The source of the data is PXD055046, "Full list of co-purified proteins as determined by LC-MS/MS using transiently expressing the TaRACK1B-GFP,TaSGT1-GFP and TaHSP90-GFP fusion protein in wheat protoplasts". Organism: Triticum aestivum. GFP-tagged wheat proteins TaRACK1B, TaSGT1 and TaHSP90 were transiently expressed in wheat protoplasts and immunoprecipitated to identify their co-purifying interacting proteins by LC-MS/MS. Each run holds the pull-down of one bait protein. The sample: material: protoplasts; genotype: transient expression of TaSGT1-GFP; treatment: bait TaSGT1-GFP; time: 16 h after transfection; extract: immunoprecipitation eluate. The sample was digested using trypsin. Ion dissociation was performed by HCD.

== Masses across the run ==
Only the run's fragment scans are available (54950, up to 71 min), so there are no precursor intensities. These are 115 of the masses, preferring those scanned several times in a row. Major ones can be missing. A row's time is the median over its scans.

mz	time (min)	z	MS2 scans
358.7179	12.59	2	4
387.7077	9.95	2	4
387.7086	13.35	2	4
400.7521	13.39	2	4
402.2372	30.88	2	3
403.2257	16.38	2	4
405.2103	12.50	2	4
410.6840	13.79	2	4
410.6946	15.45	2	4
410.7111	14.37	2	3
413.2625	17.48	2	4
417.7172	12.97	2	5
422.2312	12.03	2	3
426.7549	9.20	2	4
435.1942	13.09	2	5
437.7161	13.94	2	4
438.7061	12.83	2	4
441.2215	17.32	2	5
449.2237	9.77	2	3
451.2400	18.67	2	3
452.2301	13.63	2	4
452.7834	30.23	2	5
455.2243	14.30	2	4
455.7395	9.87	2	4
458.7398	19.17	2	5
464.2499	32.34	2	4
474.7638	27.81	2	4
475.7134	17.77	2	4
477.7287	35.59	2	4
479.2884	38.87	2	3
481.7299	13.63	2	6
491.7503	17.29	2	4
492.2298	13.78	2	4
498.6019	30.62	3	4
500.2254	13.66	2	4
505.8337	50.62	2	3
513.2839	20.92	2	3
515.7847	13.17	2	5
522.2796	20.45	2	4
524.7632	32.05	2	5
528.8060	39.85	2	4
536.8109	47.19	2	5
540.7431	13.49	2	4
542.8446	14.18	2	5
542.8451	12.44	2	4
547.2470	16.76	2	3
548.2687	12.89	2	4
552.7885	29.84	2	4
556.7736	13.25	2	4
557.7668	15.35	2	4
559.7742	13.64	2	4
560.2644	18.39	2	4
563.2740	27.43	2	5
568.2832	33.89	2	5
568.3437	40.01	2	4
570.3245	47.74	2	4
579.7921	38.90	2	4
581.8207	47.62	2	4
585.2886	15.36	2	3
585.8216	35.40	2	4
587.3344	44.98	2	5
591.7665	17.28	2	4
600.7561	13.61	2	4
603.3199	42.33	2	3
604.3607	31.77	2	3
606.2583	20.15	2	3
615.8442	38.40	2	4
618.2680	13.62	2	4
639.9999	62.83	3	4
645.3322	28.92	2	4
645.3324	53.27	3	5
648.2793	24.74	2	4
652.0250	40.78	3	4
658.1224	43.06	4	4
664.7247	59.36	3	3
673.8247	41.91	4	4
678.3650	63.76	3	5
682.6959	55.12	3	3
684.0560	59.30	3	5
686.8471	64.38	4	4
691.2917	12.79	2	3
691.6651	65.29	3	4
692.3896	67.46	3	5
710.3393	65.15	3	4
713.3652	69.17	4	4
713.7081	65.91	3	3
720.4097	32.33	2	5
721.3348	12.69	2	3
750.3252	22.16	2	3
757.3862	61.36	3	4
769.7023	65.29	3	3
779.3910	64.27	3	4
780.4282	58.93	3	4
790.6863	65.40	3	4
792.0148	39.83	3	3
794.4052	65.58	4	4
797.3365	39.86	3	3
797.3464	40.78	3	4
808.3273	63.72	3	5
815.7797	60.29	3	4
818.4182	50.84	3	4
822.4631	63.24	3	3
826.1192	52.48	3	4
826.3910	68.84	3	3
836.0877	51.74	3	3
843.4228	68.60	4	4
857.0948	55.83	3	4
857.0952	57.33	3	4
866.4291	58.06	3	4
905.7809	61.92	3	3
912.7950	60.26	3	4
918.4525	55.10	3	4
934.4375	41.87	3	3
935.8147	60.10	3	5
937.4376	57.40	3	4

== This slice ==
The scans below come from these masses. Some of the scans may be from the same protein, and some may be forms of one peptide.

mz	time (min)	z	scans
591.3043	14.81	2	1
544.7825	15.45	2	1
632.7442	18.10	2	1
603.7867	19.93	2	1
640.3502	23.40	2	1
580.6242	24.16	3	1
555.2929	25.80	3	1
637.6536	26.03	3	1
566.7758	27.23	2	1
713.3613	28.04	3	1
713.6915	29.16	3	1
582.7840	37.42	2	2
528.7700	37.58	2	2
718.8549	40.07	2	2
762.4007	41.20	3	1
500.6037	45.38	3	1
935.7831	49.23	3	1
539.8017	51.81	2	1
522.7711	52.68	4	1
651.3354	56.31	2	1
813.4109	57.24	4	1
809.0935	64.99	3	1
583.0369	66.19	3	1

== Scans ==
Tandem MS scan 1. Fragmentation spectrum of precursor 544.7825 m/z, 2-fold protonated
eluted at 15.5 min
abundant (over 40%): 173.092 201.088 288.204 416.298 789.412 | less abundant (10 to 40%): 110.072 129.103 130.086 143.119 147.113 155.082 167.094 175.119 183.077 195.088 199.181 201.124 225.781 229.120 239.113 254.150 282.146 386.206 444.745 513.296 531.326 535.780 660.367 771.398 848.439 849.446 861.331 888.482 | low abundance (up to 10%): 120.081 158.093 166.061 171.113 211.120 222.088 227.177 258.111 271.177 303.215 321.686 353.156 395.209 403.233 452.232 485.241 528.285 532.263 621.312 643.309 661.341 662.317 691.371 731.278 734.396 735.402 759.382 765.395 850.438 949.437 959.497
Proposed peptide: EAVEEDIRK (confidence 99%)
Peak annotations: 147.113 y1 | 303.215 y2 | 416.298 y3 | 531.326 y4 | 660.367 y5 | 789.412 y6 | 395.209 y6^2+ | 888.482 y7 | 444.745 y7^2+ | 201.088 b2 | 129.103 y1-H2O | 130.086 y1-NH3 | 321.686 y5-H2O^2+ | 771.398 y6-H2O | 386.206 y6-H2O^2+ | 183.077 b2-H2O | 282.146 b3-H2O | 173.092 a2 | 535.780 p-H2O^2+ | 143.119 internal AV-CO | 171.113 internal AV | 201.124 internal VE-CO | 229.120 internal VE

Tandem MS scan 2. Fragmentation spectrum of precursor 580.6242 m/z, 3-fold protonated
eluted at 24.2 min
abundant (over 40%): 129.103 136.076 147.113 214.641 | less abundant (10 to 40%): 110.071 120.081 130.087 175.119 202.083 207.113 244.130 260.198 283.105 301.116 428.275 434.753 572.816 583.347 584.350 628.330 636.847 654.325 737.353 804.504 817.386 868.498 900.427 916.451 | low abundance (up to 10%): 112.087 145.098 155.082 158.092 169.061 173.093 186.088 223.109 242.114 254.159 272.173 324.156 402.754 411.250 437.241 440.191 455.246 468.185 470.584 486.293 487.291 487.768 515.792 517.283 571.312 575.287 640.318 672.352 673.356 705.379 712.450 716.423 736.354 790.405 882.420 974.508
Proposed peptide: SNEHQGIGFLNDPRR (confidence 99%)
Peak annotations: 175.119 y1 | 428.275 y3 | 214.641 y3^2+ | 487.768 y8^2+ | 572.816 y10^2+ | 636.847 y11^2+ | 705.379 y12^2+ | 470.584 y12^3+ | 202.083 b2 | 468.185 b4 | 158.092 y1-NH3 | 411.250 y3-NH3 | 640.318 y5-NH3 | 628.330 y11-NH3^2+ | 440.191 a4 | 110.071 immonium H | 112.087 immonium R-NH3 | 120.081 immonium F

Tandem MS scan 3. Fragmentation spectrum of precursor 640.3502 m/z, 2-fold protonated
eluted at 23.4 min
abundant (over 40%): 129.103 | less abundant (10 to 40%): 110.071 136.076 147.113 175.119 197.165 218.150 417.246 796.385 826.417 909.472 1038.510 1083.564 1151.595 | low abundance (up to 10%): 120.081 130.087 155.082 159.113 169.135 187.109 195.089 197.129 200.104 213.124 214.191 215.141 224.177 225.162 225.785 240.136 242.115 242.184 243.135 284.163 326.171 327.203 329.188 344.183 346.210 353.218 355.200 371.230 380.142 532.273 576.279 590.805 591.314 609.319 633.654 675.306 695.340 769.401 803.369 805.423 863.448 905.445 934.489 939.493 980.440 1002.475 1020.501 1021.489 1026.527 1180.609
Proposed peptide: KIELTYDAQAK (confidence 99%)
Peak annotations: 147.113 y1 | 218.150 y2 | 346.210 y3 | 417.246 y4 | 532.273 y5 | 695.340 y6 | 796.385 y7 | 909.472 y8 | 1038.510 y9 | 1151.595 y10 | 242.184 b2 | 371.230 b3 | 863.448 b7 | 934.489 b8 | 129.103 y1-H2O | 130.087 y1-NH3 | 1020.501 y9-H2O | 1021.489 y9-NH3 | 224.177 b2-H2O | 225.162 b2-NH3 | 353.218 b3-H2O | 214.191 a2 | 197.129 internal LT-H2O | 200.104 internal AQ | 215.141 internal LT | 243.135 internal IE | 326.171 internal ELT-H2O | 344.183 internal ELT | 136.076 immonium Y

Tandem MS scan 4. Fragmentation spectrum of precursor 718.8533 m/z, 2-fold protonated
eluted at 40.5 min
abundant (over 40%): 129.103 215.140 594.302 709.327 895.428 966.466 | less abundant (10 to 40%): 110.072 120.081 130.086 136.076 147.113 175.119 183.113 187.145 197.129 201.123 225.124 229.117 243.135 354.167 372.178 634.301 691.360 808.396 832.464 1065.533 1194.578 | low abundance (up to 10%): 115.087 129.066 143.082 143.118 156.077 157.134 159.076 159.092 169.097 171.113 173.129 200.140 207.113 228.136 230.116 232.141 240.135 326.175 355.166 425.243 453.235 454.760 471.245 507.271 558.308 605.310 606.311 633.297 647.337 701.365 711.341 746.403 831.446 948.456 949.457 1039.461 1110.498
Proposed peptide: EIEVASVDSFQGR (confidence 99%)
Peak annotations: 175.119 y1 | 232.141 y2 | 507.271 y4 | 594.302 y5 | 709.327 y6 | 355.166 y6^2+ | 808.396 y7 | 895.428 y8 | 966.466 y9 | 1065.533 y10 | 1194.578 y11 | 243.135 b2 | 372.178 b3 | 471.245 b4 | 948.456 y9-H2O | 225.124 b2-H2O | 354.167 b3-H2O | 453.235 b4-H2O | 215.140 a2 | 143.118 internal VA-CO | 159.076 internal AS | 171.113 internal VA | 201.123 internal EV-CO | 229.117 internal EV | 120.081 immonium F | 949.457 y9-H2O 13C

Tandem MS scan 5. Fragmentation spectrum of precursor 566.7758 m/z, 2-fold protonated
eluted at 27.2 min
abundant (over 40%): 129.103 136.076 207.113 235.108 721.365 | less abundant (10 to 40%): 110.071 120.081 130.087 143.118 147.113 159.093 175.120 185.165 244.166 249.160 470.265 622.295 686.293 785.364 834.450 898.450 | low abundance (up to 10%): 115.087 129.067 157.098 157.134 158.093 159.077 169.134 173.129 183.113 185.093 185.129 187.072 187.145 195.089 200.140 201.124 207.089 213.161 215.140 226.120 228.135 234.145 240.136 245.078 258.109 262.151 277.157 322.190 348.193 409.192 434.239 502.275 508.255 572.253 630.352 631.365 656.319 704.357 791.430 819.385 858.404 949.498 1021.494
Proposed peptide: AYIVNYM[+15.9949]SR (confidence 99%)
Peak annotations: 175.120 y1 | 262.151 y2 | 409.192 y3 | 572.253 y4 | 686.293 y5 | 785.364 y6 | 898.450 y7 | 235.108 b2 | 348.193 b3 | 158.093 y1-NH3 | 508.255 y4-CH4SO | 622.295 y5-CH4SO | 721.365 y6-CH4SO | 834.450 y7-CH4SO | 207.113 a2 | 136.076 immonium Y

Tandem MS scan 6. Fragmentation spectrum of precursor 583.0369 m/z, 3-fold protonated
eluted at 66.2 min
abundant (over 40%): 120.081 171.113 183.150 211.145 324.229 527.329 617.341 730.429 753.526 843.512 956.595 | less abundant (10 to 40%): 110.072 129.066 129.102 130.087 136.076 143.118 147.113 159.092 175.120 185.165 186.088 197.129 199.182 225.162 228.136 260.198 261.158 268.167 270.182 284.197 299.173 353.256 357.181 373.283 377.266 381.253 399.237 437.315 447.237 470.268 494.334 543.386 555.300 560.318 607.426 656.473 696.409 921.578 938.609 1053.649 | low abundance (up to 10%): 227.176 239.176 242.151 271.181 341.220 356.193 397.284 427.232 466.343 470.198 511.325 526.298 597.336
Proposed peptide: VAVLGAAGGIGQPLGLLIK (confidence 90%)
Peak annotations: 147.113 y1 | 260.198 y2 | 373.283 y3 | 543.386 y5 | 656.473 y6 | 753.526 y7 | 377.266 y7^2+ | 938.609 y9 | 171.113 b2 | 270.182 b3 | 511.325 b6 | 696.409 b9 | 129.102 y1-H2O | 130.087 y1-NH3 | 921.578 y9-NH3 | 143.118 a2 | 186.088 internal AGG | 228.136 internal GGI | 242.151 internal LGA | 268.167 internal PLG | 284.197 internal AVL | 299.173 internal IGQ | 341.220 internal AVLG | 356.193 internal GIGQ | 381.253 internal PLGL | 397.284 internal LGLL | 494.334 internal PLGLL
Probable co-eluting peptide: IPLILGIWGGK, charge 2, m/z 583.87; its peaks: 211.145 b2 | 261.158 y3 | 324.229 b3 | 437.315 b4 | 447.237 y4 | 560.318 y5 | 617.341 y6 | 730.429 y7 | 843.512 y8 | 956.595 y9 | 1053.649 y10

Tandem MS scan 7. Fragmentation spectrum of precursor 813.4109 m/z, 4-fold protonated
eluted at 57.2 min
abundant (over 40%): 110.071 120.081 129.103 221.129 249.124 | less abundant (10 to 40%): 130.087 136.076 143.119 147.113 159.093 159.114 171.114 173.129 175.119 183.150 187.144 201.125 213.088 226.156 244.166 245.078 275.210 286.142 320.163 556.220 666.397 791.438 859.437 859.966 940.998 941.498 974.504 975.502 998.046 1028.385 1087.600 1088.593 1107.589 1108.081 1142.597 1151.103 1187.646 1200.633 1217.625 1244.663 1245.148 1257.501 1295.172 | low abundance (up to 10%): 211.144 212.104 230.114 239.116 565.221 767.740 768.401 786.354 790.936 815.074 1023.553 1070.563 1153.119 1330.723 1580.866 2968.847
Proposed peptide: TFAVDETSVSGYIYHHLLGHEVEHQIIR (confidence 90%)
Peak annotations: 175.119 y1 | 666.397 y5 | 1023.553 y8 | 1217.625 y10 | 1330.723 y11 | 1580.866 y13 | 790.936 y13^2+ | 940.998 y15^2+ | 1107.589 y18^2+ | 1151.103 y19^2+ | 767.740 y19^3+ | 1200.633 y20^2+ | 249.124 b2 | 320.163 b3 | 1142.597 y9-H2O | 1070.563 y17-NH3^2+ | 221.129 a2 | 143.119 internal AV-CO | 171.114 internal AV | 245.078 internal DE | 286.142 internal AVD | 110.071 immonium H | 120.081 immonium F | 136.076 immonium Y | 791.438 y13^2+ 13C | 941.498 y15^2+ 13C

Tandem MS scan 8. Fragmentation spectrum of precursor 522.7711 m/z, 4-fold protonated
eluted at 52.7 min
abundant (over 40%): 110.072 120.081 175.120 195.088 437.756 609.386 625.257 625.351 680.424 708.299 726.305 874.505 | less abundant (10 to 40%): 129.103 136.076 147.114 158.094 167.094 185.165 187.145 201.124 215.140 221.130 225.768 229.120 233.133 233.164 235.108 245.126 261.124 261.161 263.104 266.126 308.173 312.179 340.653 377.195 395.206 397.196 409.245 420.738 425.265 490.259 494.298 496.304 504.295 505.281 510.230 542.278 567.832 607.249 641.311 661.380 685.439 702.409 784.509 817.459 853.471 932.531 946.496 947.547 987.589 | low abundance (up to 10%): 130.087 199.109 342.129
Proposed peptide: HGLSDDTIDFIGHALALHR (confidence 99%)
Peak annotations: 175.120 y1 | 312.179 y2 | 425.265 y3 | 496.304 y4 | 609.386 y5 | 680.424 y6 | 409.245 y7^2+ | 874.505 y8 | 437.756 y8^2+ | 987.589 y9 | 494.298 y9^2+ | 567.832 y10^2+ | 625.351 y11^2+ | 195.088 b2 | 308.173 b3 | 395.206 b4 | 510.230 b5 | 625.257 b6 | 726.305 b7 | 158.094 y1-NH3 | 377.195 b4-H2O | 607.249 b6-H2O | 708.299 b7-H2O | 167.094 a2 | 187.145 internal TI-CO | 201.124 internal LS | 215.140 internal TI | 229.120 internal ID | 233.164 internal FI-CO | 235.108 internal DF-CO | 261.161 internal FI | 263.104 internal DF | 266.126 internal GHA | 110.072 immonium H | 120.081 immonium F

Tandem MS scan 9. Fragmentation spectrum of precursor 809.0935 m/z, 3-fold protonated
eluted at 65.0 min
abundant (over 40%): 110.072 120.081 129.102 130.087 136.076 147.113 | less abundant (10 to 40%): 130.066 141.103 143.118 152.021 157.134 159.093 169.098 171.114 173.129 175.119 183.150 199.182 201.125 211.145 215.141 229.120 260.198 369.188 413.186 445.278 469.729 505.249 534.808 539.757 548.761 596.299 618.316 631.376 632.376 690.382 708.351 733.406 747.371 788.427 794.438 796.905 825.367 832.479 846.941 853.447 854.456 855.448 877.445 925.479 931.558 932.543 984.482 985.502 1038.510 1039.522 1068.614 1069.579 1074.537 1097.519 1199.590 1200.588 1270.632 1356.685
Proposed peptide: RPDGFHDLASLFHVVSLGDTIK isolated at M+1 (confidence 99%)
Peak annotations: 147.113 y1 | 260.198 y2 | 733.406 y7 | 832.479 y8 | 931.558 y9 | 1068.614 y10 | 534.808 y10^2+ | 369.188 b3 | 825.367 b7 | 413.186 b7^2+ | 469.729 b8^2+ | 505.249 b9^2+ | 548.761 b10^2+ | 1356.685 b12 | 747.371 b13^2+ | 796.905 b14^2+ | 129.102 y1-H2O | 130.087 y1-NH3 | 539.757 b10-H2O^2+ | 596.299 b11-H2O^2+ | 1074.537 b20-NH3^2+ | 143.118 internal LG-CO | 171.114 internal LG | 173.129 internal SL-CO | 201.125 internal SL | 215.141 internal TI | 229.120 internal DL | 110.072 immonium H | 120.081 immonium F

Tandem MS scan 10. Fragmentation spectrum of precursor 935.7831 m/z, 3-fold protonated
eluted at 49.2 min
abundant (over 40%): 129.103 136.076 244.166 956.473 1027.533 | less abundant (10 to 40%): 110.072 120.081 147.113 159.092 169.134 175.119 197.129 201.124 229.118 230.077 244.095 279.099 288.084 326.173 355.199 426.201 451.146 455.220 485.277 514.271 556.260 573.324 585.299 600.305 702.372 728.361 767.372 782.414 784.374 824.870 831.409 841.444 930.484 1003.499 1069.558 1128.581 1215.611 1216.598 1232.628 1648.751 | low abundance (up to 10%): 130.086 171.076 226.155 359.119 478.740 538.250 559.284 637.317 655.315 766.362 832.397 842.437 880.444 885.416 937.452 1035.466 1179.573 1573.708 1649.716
Proposed peptide: AGDKLDQLDIYDGDASTPVEETVEPK (confidence 99%)
Peak annotations: 147.113 y1 | 244.166 y2 | 573.324 y5 | 702.372 y6 | 831.409 y7 | 930.484 y8 | 1027.533 y9 | 514.271 y9^2+ | 1128.581 y10 | 1215.611 y11 | 1573.708 y15 | 244.095 b3 | 485.277 b5 | 600.305 b6 | 728.361 b7 | 841.444 b8 | 956.473 b9 | 478.740 b9^2+ | 1069.558 b10 | 1232.628 b11 | 129.103 y1-H2O | 130.086 y1-NH3 | 226.155 y2-H2O | 355.199 y3-H2O | 169.134 internal PV-CO | 197.129 internal PV | 201.124 internal TV | 229.118 internal LD | 279.099 internal YD | 288.084 internal DGD | 326.173 internal PVE | 359.119 internal DGDA | 451.146 internal YDGD | 556.260 internal PVEET | 136.076 immonium Y

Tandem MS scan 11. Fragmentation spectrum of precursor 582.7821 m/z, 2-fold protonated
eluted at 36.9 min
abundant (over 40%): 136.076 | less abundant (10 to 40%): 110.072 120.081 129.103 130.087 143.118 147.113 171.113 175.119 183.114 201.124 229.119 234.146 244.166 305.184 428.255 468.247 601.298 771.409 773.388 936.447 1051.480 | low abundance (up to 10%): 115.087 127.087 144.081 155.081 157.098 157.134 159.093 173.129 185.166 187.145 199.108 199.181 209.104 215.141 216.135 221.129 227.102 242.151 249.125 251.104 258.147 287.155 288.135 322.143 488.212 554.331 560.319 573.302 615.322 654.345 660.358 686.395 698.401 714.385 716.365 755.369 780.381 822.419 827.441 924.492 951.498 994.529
Proposed peptide: IDYGTFYASK (confidence 99%)
Peak annotations: 147.113 y1 | 234.146 y2 | 305.184 y3 | 468.247 y4 | 615.322 y5 | 716.365 y6 | 773.388 y7 | 936.447 y8 | 1051.480 y9 | 229.119 b2 | 129.103 y1-H2O | 130.087 y1-NH3 | 216.135 y2-H2O | 755.369 y7-H2O | 201.124 a2 | 221.129 internal TF-CO | 249.125 internal TF | 322.143 internal YGT | 120.081 immonium F | 136.076 immonium Y

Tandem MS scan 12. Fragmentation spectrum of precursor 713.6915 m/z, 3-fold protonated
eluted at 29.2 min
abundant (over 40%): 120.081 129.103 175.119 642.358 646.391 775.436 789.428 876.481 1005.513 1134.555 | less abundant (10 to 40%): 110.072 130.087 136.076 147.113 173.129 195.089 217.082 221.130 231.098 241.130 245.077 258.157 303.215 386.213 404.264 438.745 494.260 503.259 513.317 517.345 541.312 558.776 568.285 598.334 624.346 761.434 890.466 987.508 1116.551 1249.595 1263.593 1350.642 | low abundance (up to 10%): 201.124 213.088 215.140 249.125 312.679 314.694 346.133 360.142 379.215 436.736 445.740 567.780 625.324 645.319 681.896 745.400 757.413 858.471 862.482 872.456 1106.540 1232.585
Proposed peptide: TRPSVTFTDEETEELTKR (confidence 99%)
Peak annotations: 175.119 y1 | 303.215 y2 | 404.264 y3 | 517.345 y4 | 646.391 y5 | 775.436 y6 | 876.481 y7 | 438.745 y7^2+ | 1249.595 y10 | 1350.642 y11 | 258.157 b2 | 541.312 b5 | 642.358 b6 | 789.428 b7 | 890.466 b8 | 445.740 b8^2+ | 1005.513 b9 | 503.259 b9^2+ | 1134.555 b10 | 567.780 b10^2+ | 1263.593 b11 | 314.694 y5-H2O^2+ | 757.413 y6-H2O | 379.215 y6-H2O^2+ | 858.471 y7-H2O | 494.260 y8-H2O^2+ | 1232.585 y10-NH3 | 241.130 b2-NH3 | 624.346 b6-H2O | 625.324 b6-NH3 | 312.679 b6-H2O^2+ | 386.213 b7-H2O^2+ | 872.456 b8-H2O | 436.736 b8-H2O^2+ | 1116.551 b10-H2O | 558.776 b10-H2O^2+ | 513.317 a5 | 761.434 a7 | 862.482 a8 | 173.129 internal VT-CO | 201.124 internal VT | 213.088 internal ET-H2O | 215.140 internal LT | 217.082 internal TD | 221.130 internal TF-CO | 231.098 internal ET | 245.077 internal DE | 249.125 internal TF | 360.142 internal EET | 120.081 immonium F

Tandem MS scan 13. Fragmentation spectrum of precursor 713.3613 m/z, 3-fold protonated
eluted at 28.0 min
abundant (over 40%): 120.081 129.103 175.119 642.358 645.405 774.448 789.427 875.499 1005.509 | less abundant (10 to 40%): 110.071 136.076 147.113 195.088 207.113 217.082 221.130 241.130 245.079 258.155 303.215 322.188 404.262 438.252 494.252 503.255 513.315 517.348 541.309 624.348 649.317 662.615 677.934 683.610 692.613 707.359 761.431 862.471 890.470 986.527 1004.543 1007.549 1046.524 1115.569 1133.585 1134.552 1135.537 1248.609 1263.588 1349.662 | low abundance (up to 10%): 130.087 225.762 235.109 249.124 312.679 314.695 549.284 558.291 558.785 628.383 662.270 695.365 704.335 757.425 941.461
Proposed peptide: TRPSVTFTDEETEQLTKR (confidence 99%)
Peak annotations: 175.119 y1 | 303.215 y2 | 404.262 y3 | 517.348 y4 | 645.405 y5 | 774.448 y6 | 875.499 y7 | 438.252 y7^2+ | 1004.543 y8 | 1133.585 y9 | 1248.609 y10 | 1349.662 y11 | 258.155 b2 | 541.309 b5 | 642.358 b6 | 789.427 b7 | 890.470 b8 | 1005.509 b9 | 503.255 b9^2+ | 1134.552 b10 | 1263.588 b11 | 628.383 y5-NH3 | 314.695 y5-NH3^2+ | 757.425 y6-NH3 | 986.527 y8-H2O | 1115.569 y9-H2O | 558.291 y9-H2O^2+ | 558.785 y9-NH3^2+ | 241.130 b2-NH3 | 624.348 b6-H2O | 312.679 b6-H2O^2+ | 494.252 b9-H2O^2+ | 513.315 a5 | 761.431 a7 | 707.359 p-H2O^3+ | 217.082 internal TD | 221.130 internal TF-CO | 245.079 internal DE | 249.124 internal TF | 120.081 immonium F

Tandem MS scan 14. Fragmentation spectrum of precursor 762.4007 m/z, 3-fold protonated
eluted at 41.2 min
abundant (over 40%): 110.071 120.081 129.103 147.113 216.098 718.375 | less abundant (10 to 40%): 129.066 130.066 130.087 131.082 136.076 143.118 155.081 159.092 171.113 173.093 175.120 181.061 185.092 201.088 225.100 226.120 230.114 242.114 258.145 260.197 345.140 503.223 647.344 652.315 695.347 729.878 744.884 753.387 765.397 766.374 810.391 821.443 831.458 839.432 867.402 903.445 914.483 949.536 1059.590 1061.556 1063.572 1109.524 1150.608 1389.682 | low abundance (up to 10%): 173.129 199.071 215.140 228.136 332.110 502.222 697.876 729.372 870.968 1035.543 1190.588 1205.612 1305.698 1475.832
Proposed peptide: TNEISHQGIELNKGDLFEIK (confidence 99%)
Peak annotations: 147.113 y1 | 260.197 y2 | 821.443 y7 | 949.536 y8 | 1063.572 y9 | 1305.698 y11 | 870.968 y15^2+ | 914.483 y16^2+ | 1035.543 y18^2+ | 216.098 b2 | 345.140 b3 | 867.402 b8 | 1109.524 b10 | 129.103 y1-H2O | 130.087 y1-NH3 | 199.071 b2-NH3 | 810.391 b15-NH3^2+ | 110.071 immonium H | 120.081 immonium F

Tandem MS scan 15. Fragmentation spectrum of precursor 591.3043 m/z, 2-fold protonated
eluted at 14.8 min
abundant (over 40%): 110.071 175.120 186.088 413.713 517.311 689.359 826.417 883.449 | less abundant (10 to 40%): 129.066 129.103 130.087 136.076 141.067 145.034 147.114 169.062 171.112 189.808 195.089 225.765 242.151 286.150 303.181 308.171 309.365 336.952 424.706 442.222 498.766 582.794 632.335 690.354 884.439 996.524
Proposed peptide: GQLGHGDTLQR (confidence 99%)
Peak annotations: 175.120 y1 | 303.181 y2 | 517.311 y4 | 632.335 y5 | 689.359 y6 | 826.417 y7 | 413.713 y7^2+ | 883.449 y8 | 442.222 y8^2+ | 996.524 y9 | 498.766 y9^2+ | 186.088 b2 | 286.150 y2-NH3 | 169.062 b2-NH3 | 582.794 p-NH3^2+ | 171.112 internal LG | 195.089 internal GH | 242.151 internal QL | 308.171 internal LGH | 110.071 immonium H

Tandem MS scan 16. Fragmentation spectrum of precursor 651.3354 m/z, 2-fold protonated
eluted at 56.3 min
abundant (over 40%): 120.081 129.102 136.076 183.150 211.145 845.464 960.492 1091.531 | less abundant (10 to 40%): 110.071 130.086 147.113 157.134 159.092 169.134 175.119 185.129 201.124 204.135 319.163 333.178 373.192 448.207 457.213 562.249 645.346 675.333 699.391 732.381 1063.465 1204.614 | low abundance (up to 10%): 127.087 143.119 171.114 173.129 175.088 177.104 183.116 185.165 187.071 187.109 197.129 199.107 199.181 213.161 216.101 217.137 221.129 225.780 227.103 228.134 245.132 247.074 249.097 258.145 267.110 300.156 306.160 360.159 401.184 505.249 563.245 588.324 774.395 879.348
Proposed peptide: PLMDLSGWNIR (confidence 99%)
Peak annotations: 175.119 y1 | 588.324 y4 | 645.346 y5 | 732.381 y6 | 845.464 y7 | 960.492 y8 | 1091.531 y9 | 1204.614 y10 | 211.145 b2 | 457.213 b4 | 183.150 a2 | 173.129 internal LS-CO | 201.124 internal LS | 217.137 internal LM-CO | 228.134 internal NI | 245.132 internal LM | 247.074 internal MD | 258.145 internal LSG | 360.159 internal LMD | 159.092 immonium W

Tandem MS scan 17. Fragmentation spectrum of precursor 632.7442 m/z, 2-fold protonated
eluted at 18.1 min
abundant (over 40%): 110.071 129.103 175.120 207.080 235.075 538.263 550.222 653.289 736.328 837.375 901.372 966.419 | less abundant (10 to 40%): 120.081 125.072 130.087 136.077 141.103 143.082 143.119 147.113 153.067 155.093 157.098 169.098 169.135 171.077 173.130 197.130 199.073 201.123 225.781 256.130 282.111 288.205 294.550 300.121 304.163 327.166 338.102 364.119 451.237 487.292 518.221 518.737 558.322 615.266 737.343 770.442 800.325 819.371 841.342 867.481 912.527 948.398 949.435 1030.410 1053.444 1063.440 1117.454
Proposed peptide: M[+15.9949]SETM[+15.9949]DSFER (confidence 99%)
Peak annotations: 175.120 y1 | 304.163 y2 | 451.237 y3 | 538.263 y4 | 653.289 y5 | 800.325 y6 | 901.372 y7 | 1030.410 y8 | 1117.454 y9 | 235.075 b2 | 364.119 b3 | 736.328 y6-CH4SO | 837.375 y7-CH4SO | 966.419 y8-CH4SO | 1053.444 y9-CH4SO | 550.222 y9-H2O^2+ | 171.077 b2-CH4SO | 300.121 b3-CH4SO | 207.080 a2 | 120.081 immonium F

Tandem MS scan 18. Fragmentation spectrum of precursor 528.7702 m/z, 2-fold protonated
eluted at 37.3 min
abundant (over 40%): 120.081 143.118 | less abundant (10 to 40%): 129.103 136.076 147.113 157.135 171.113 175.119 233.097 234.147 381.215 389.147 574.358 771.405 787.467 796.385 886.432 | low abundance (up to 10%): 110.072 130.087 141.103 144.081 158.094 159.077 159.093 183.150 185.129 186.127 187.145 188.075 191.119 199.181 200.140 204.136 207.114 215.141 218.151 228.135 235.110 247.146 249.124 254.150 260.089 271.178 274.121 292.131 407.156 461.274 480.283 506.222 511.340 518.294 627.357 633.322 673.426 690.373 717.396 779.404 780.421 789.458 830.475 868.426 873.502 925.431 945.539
Proposed peptide: AVDGSFVFSK (confidence 99%)
Peak annotations: 147.113 y1 | 234.147 y2 | 381.215 y3 | 480.283 y4 | 627.357 y5 | 771.405 y7 | 886.432 y8 | 171.113 b2 | 129.103 y1-H2O | 130.087 y1-NH3 | 868.426 y8-H2O | 143.118 a2 | 207.114 internal SF-CO | 235.110 internal SF | 247.146 internal FV | 260.089 internal DGS | 274.121 internal GSF-H2O | 292.131 internal GSF | 407.156 internal DGSF | 120.081 immonium F

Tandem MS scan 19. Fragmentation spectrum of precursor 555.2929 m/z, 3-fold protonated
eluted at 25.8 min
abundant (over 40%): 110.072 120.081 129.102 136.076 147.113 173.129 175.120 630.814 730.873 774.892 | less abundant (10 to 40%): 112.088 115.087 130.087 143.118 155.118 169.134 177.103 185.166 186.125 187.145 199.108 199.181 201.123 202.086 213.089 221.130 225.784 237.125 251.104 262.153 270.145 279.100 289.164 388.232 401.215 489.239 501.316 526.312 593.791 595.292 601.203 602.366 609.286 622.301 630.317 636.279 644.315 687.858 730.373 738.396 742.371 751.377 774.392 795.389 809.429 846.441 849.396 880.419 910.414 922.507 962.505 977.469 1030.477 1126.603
Proposed peptide: RLQQPDALFGHPER (confidence 99%)
Peak annotations: 175.120 y1 | 401.215 y3 | 595.292 y5 | 742.371 y6 | 526.312 b4 | 738.396 b6 | 809.429 b7 | 922.507 b8 | 1126.603 b10 | 110.072 immonium H | 112.088 immonium R-NH3 | 120.081 immonium F

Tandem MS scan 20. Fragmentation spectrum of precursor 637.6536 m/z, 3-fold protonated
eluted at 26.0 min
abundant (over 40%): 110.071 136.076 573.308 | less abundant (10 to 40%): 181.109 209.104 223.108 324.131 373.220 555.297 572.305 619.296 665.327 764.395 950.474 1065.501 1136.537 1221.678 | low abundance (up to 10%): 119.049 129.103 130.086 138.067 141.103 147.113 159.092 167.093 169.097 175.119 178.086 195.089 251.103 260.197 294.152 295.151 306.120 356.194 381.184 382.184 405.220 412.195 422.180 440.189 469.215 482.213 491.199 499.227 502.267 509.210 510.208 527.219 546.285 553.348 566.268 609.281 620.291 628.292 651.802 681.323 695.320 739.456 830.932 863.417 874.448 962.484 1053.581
Proposed peptide: YSGGTSHPAWQSVGHVIK (confidence 90%)
Peak annotations: 147.113 y1 | 260.197 y2 | 553.348 y5 | 1053.581 y9 | 1221.678 y11 | 830.932 y16^2+ | 874.448 y17^2+ | 251.103 b2 | 129.103 y1-H2O | 130.086 y1-NH3 | 223.108 a2 | 110.071 immonium H | 136.076 immonium Y | 159.092 immonium W

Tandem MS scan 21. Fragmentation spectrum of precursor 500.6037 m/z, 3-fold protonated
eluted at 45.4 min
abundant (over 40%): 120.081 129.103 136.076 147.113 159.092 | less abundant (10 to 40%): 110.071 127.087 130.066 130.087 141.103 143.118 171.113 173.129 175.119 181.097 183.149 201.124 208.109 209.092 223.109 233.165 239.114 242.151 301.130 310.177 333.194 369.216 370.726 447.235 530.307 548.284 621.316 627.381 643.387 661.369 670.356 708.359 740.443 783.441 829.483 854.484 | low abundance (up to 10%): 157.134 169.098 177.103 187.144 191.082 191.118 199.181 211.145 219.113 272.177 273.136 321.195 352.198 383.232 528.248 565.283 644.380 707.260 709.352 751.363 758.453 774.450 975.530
Proposed peptide: QPLWNSLLTHYK (confidence 99%)
Peak annotations: 147.113 y1 | 310.177 y2 | 447.235 y3 | 548.284 y4 | 661.369 y5 | 774.450 y6 | 975.530 y8 | 129.103 y1-H2O | 130.087 y1-NH3 | 208.109 b2-H2O | 209.092 b2-NH3 | 321.195 b3-H2O | 621.316 b5-H2O | 352.198 internal LTH | 110.071 immonium H | 136.076 immonium Y | 159.092 immonium W

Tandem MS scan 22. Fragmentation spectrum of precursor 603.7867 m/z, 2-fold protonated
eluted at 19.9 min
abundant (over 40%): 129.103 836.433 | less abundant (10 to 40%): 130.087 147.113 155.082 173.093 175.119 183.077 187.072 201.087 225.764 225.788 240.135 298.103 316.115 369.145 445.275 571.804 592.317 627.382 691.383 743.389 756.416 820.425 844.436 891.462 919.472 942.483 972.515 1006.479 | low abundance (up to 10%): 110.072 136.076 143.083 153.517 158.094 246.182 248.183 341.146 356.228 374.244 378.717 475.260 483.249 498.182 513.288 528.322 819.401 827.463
Proposed peptide: EADAEVM[+15.9949]AQVK (confidence 99%)
Peak annotations: 147.113 y1 | 246.182 y2 | 374.244 y3 | 445.275 y4 | 592.317 y5 | 691.383 y6 | 820.425 y7 | 891.462 y8 | 1006.479 y9 | 201.087 b2 | 316.115 b3 | 129.103 y1-H2O | 130.087 y1-NH3 | 356.228 y3-H2O | 627.382 y6-CH4SO | 827.463 y8-CH4SO | 183.077 b2-H2O | 298.103 b3-H2O | 369.145 b4-H2O | 498.182 b5-H2O | 173.093 a2

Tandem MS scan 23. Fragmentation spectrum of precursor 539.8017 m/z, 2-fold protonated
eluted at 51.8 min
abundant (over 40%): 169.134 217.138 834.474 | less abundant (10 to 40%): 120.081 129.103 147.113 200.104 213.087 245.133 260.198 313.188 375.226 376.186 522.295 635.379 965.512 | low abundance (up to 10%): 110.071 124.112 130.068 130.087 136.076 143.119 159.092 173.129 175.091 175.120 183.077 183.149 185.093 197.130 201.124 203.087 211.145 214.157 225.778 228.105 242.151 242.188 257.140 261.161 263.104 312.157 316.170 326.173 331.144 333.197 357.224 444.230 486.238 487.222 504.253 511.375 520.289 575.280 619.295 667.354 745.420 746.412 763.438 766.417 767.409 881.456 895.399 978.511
Proposed peptide: LMAQIFDLK (confidence 99%)
Peak annotations: 147.113 y1 | 260.198 y2 | 375.226 y3 | 522.295 y4 | 635.379 y5 | 763.438 y6 | 834.474 y7 | 965.512 y8 | 245.133 b2 | 316.170 b3 | 444.230 b4 | 129.103 y1-H2O | 130.087 y1-NH3 | 242.188 y2-H2O | 745.420 y6-H2O | 746.412 y6-NH3 | 217.138 a2 | 175.091 internal MA-CO | 200.104 internal AQ | 203.087 internal MA | 214.157 internal QI-CO | 242.151 internal QI | 261.161 internal IF | 263.104 internal FD | 313.188 internal AQI | 331.144 internal MAQ | 376.186 internal IFD | 120.081 immonium F

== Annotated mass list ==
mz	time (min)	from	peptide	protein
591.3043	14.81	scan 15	GQLGHGDTLQR	RCC1-like domain-containing protein (A0A7H4LNT5)
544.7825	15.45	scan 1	EAVEEDIRK	RRM domain-containing protein (A0A3B6LZ61)
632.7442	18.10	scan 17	M[+15.9949]SETM[+15.9949]DSFER	Uncharacterized protein (W5I2D5)
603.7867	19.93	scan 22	EADAEVM[+15.9949]AQVK	RRM domain-containing protein (A0A3B6LZ61)
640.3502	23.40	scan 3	KIELTYDAQAK	4-(cytidine 5'-diphospho)-2-C-methyl-D-erythritol kinase (A0A9R1FLW3)
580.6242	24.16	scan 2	SNEHQGIGFLNDPRR	Helicase ATP-binding domain-containing protein (A0A9R1EE61)
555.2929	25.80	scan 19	RLQQPDALFGHPER	RRM domain-containing protein (A0A3B6LZ61)
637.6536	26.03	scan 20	YSGGTSHPAWQSVGHVIK	Helicase ATP-binding domain-containing protein (A0A9R1EE61)
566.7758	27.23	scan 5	AYIVNYM[+15.9949]SR	Helicase ATP-binding domain-containing protein (A0A9R1EE61)
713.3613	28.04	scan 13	TRPSVTFTDEETEQLTKR	malate dehydrogenase (A0A3B6TNQ3)
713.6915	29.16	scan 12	TRPSVTFTDEETEELTKR	malate dehydrogenase (A0A3B6TNQ3) (or a close relative)
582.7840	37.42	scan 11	IDYGTFYASK	1-FEHw1 (or a close relative)
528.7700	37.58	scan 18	AVDGSFVFSK	Guanosine nucleotide diphosphate dissociation inhibitor (A0A3B5Y1Q8)
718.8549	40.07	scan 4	EIEVASVDSFQGR	Helicase ATP-binding domain-containing protein (A0A9R1EE61)
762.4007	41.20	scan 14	TNEISHQGIELNKGDLFEIK	1-FEHw1 (or a close relative)
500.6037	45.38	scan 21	QPLWNSLLTHYK	Helicase ATP-binding domain-containing protein (A0A9R1EE61)
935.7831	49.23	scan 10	AGDKLDQLDIYDGDASTPVEETVEPK	RCC1-like domain-containing protein (A0A7H4LNT5)
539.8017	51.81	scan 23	LMAQIFDLK	Uncharacterized protein (W5I2D5)
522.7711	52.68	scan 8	HGLSDDTIDFIGHALALHR	Guanosine nucleotide diphosphate dissociation inhibitor (A0A3B5Y1Q8)
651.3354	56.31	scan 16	PLMDLSGWNIR	RCC1-like domain-containing protein (A0A7H4LNT5)
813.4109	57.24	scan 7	TFAVDETSVSGYIYHHLLGHEVEHQIIR	Helicase ATP-binding domain-containing protein (A0A9R1EE61)
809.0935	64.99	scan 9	RPDGFHDLASLFHVVSLGDTIK isolated at M+1	4-(cytidine 5'-diphospho)-2-C-methyl-D-erythritol kinase (A0A9R1FLW3)
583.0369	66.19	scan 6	VAVLGAAGGIGQPLGLLIK	malate dehydrogenase (A0A3B6TNQ3)

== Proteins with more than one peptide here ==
- Scans 1, 19 and 22: 3 peptides of RRM domain-containing protein (A0A3B6LZ61). These scans cover residues 424-432, 557-570 and 582-592 of its 937 residues.
- Scans 2, 4, 5, 7, 20 and 21: 6 peptides of Helicase ATP-binding domain-containing protein (CFC21_023160, A0A9R1EE61). These scans cover residues 401-418, 463-490, 837-845, 856-868, 880-894 and 918-929 of its 1268 residues.
- Scans 3 and 9: 2 peptides of 4-(cytidine 5'-diphospho)-2-C-methyl-D-erythritol kinase (LOC123071089, A0A9R1FLW3). These scans cover residues 66-76 and 111-132 of its 407 residues.
- Scans 6, 12 and 13: 3 peptides of malate dehydrogenase (A0A3B6TNQ3). These scans cover residues 96-114 and 281-298 of its 415 residues. 1 of the peptides could also come from a close relative.
- Scans 8 and 18: 2 peptides of Guanosine nucleotide diphosphate dissociation inhibitor (LOC123056153, A0A3B5Y1Q8). These scans cover residues 103-112 and 174-192 of its 445 residues.
- Scans 10, 15 and 16: 3 peptides of RCC1-like domain-containing protein (CAMPLR22A2D_LOCUS4904, A0A7H4LNT5). These scans cover residues 85-95, 321-331 and 402-427 of its 531 residues.
- Scans 11 and 14: 2 peptides of Fructan 1-exohydrolase w1 (1-FEHw1, Q84PN8). These scans cover residues 321-330 and 392-411 of its 597 residues. Each could also come from a close relative.
- Scans 17 and 23: 2 peptides of Uncharacterized protein (LOC123156283, W5I2D5). These scans cover residues 7-15 and 114-123 of its 204 residues.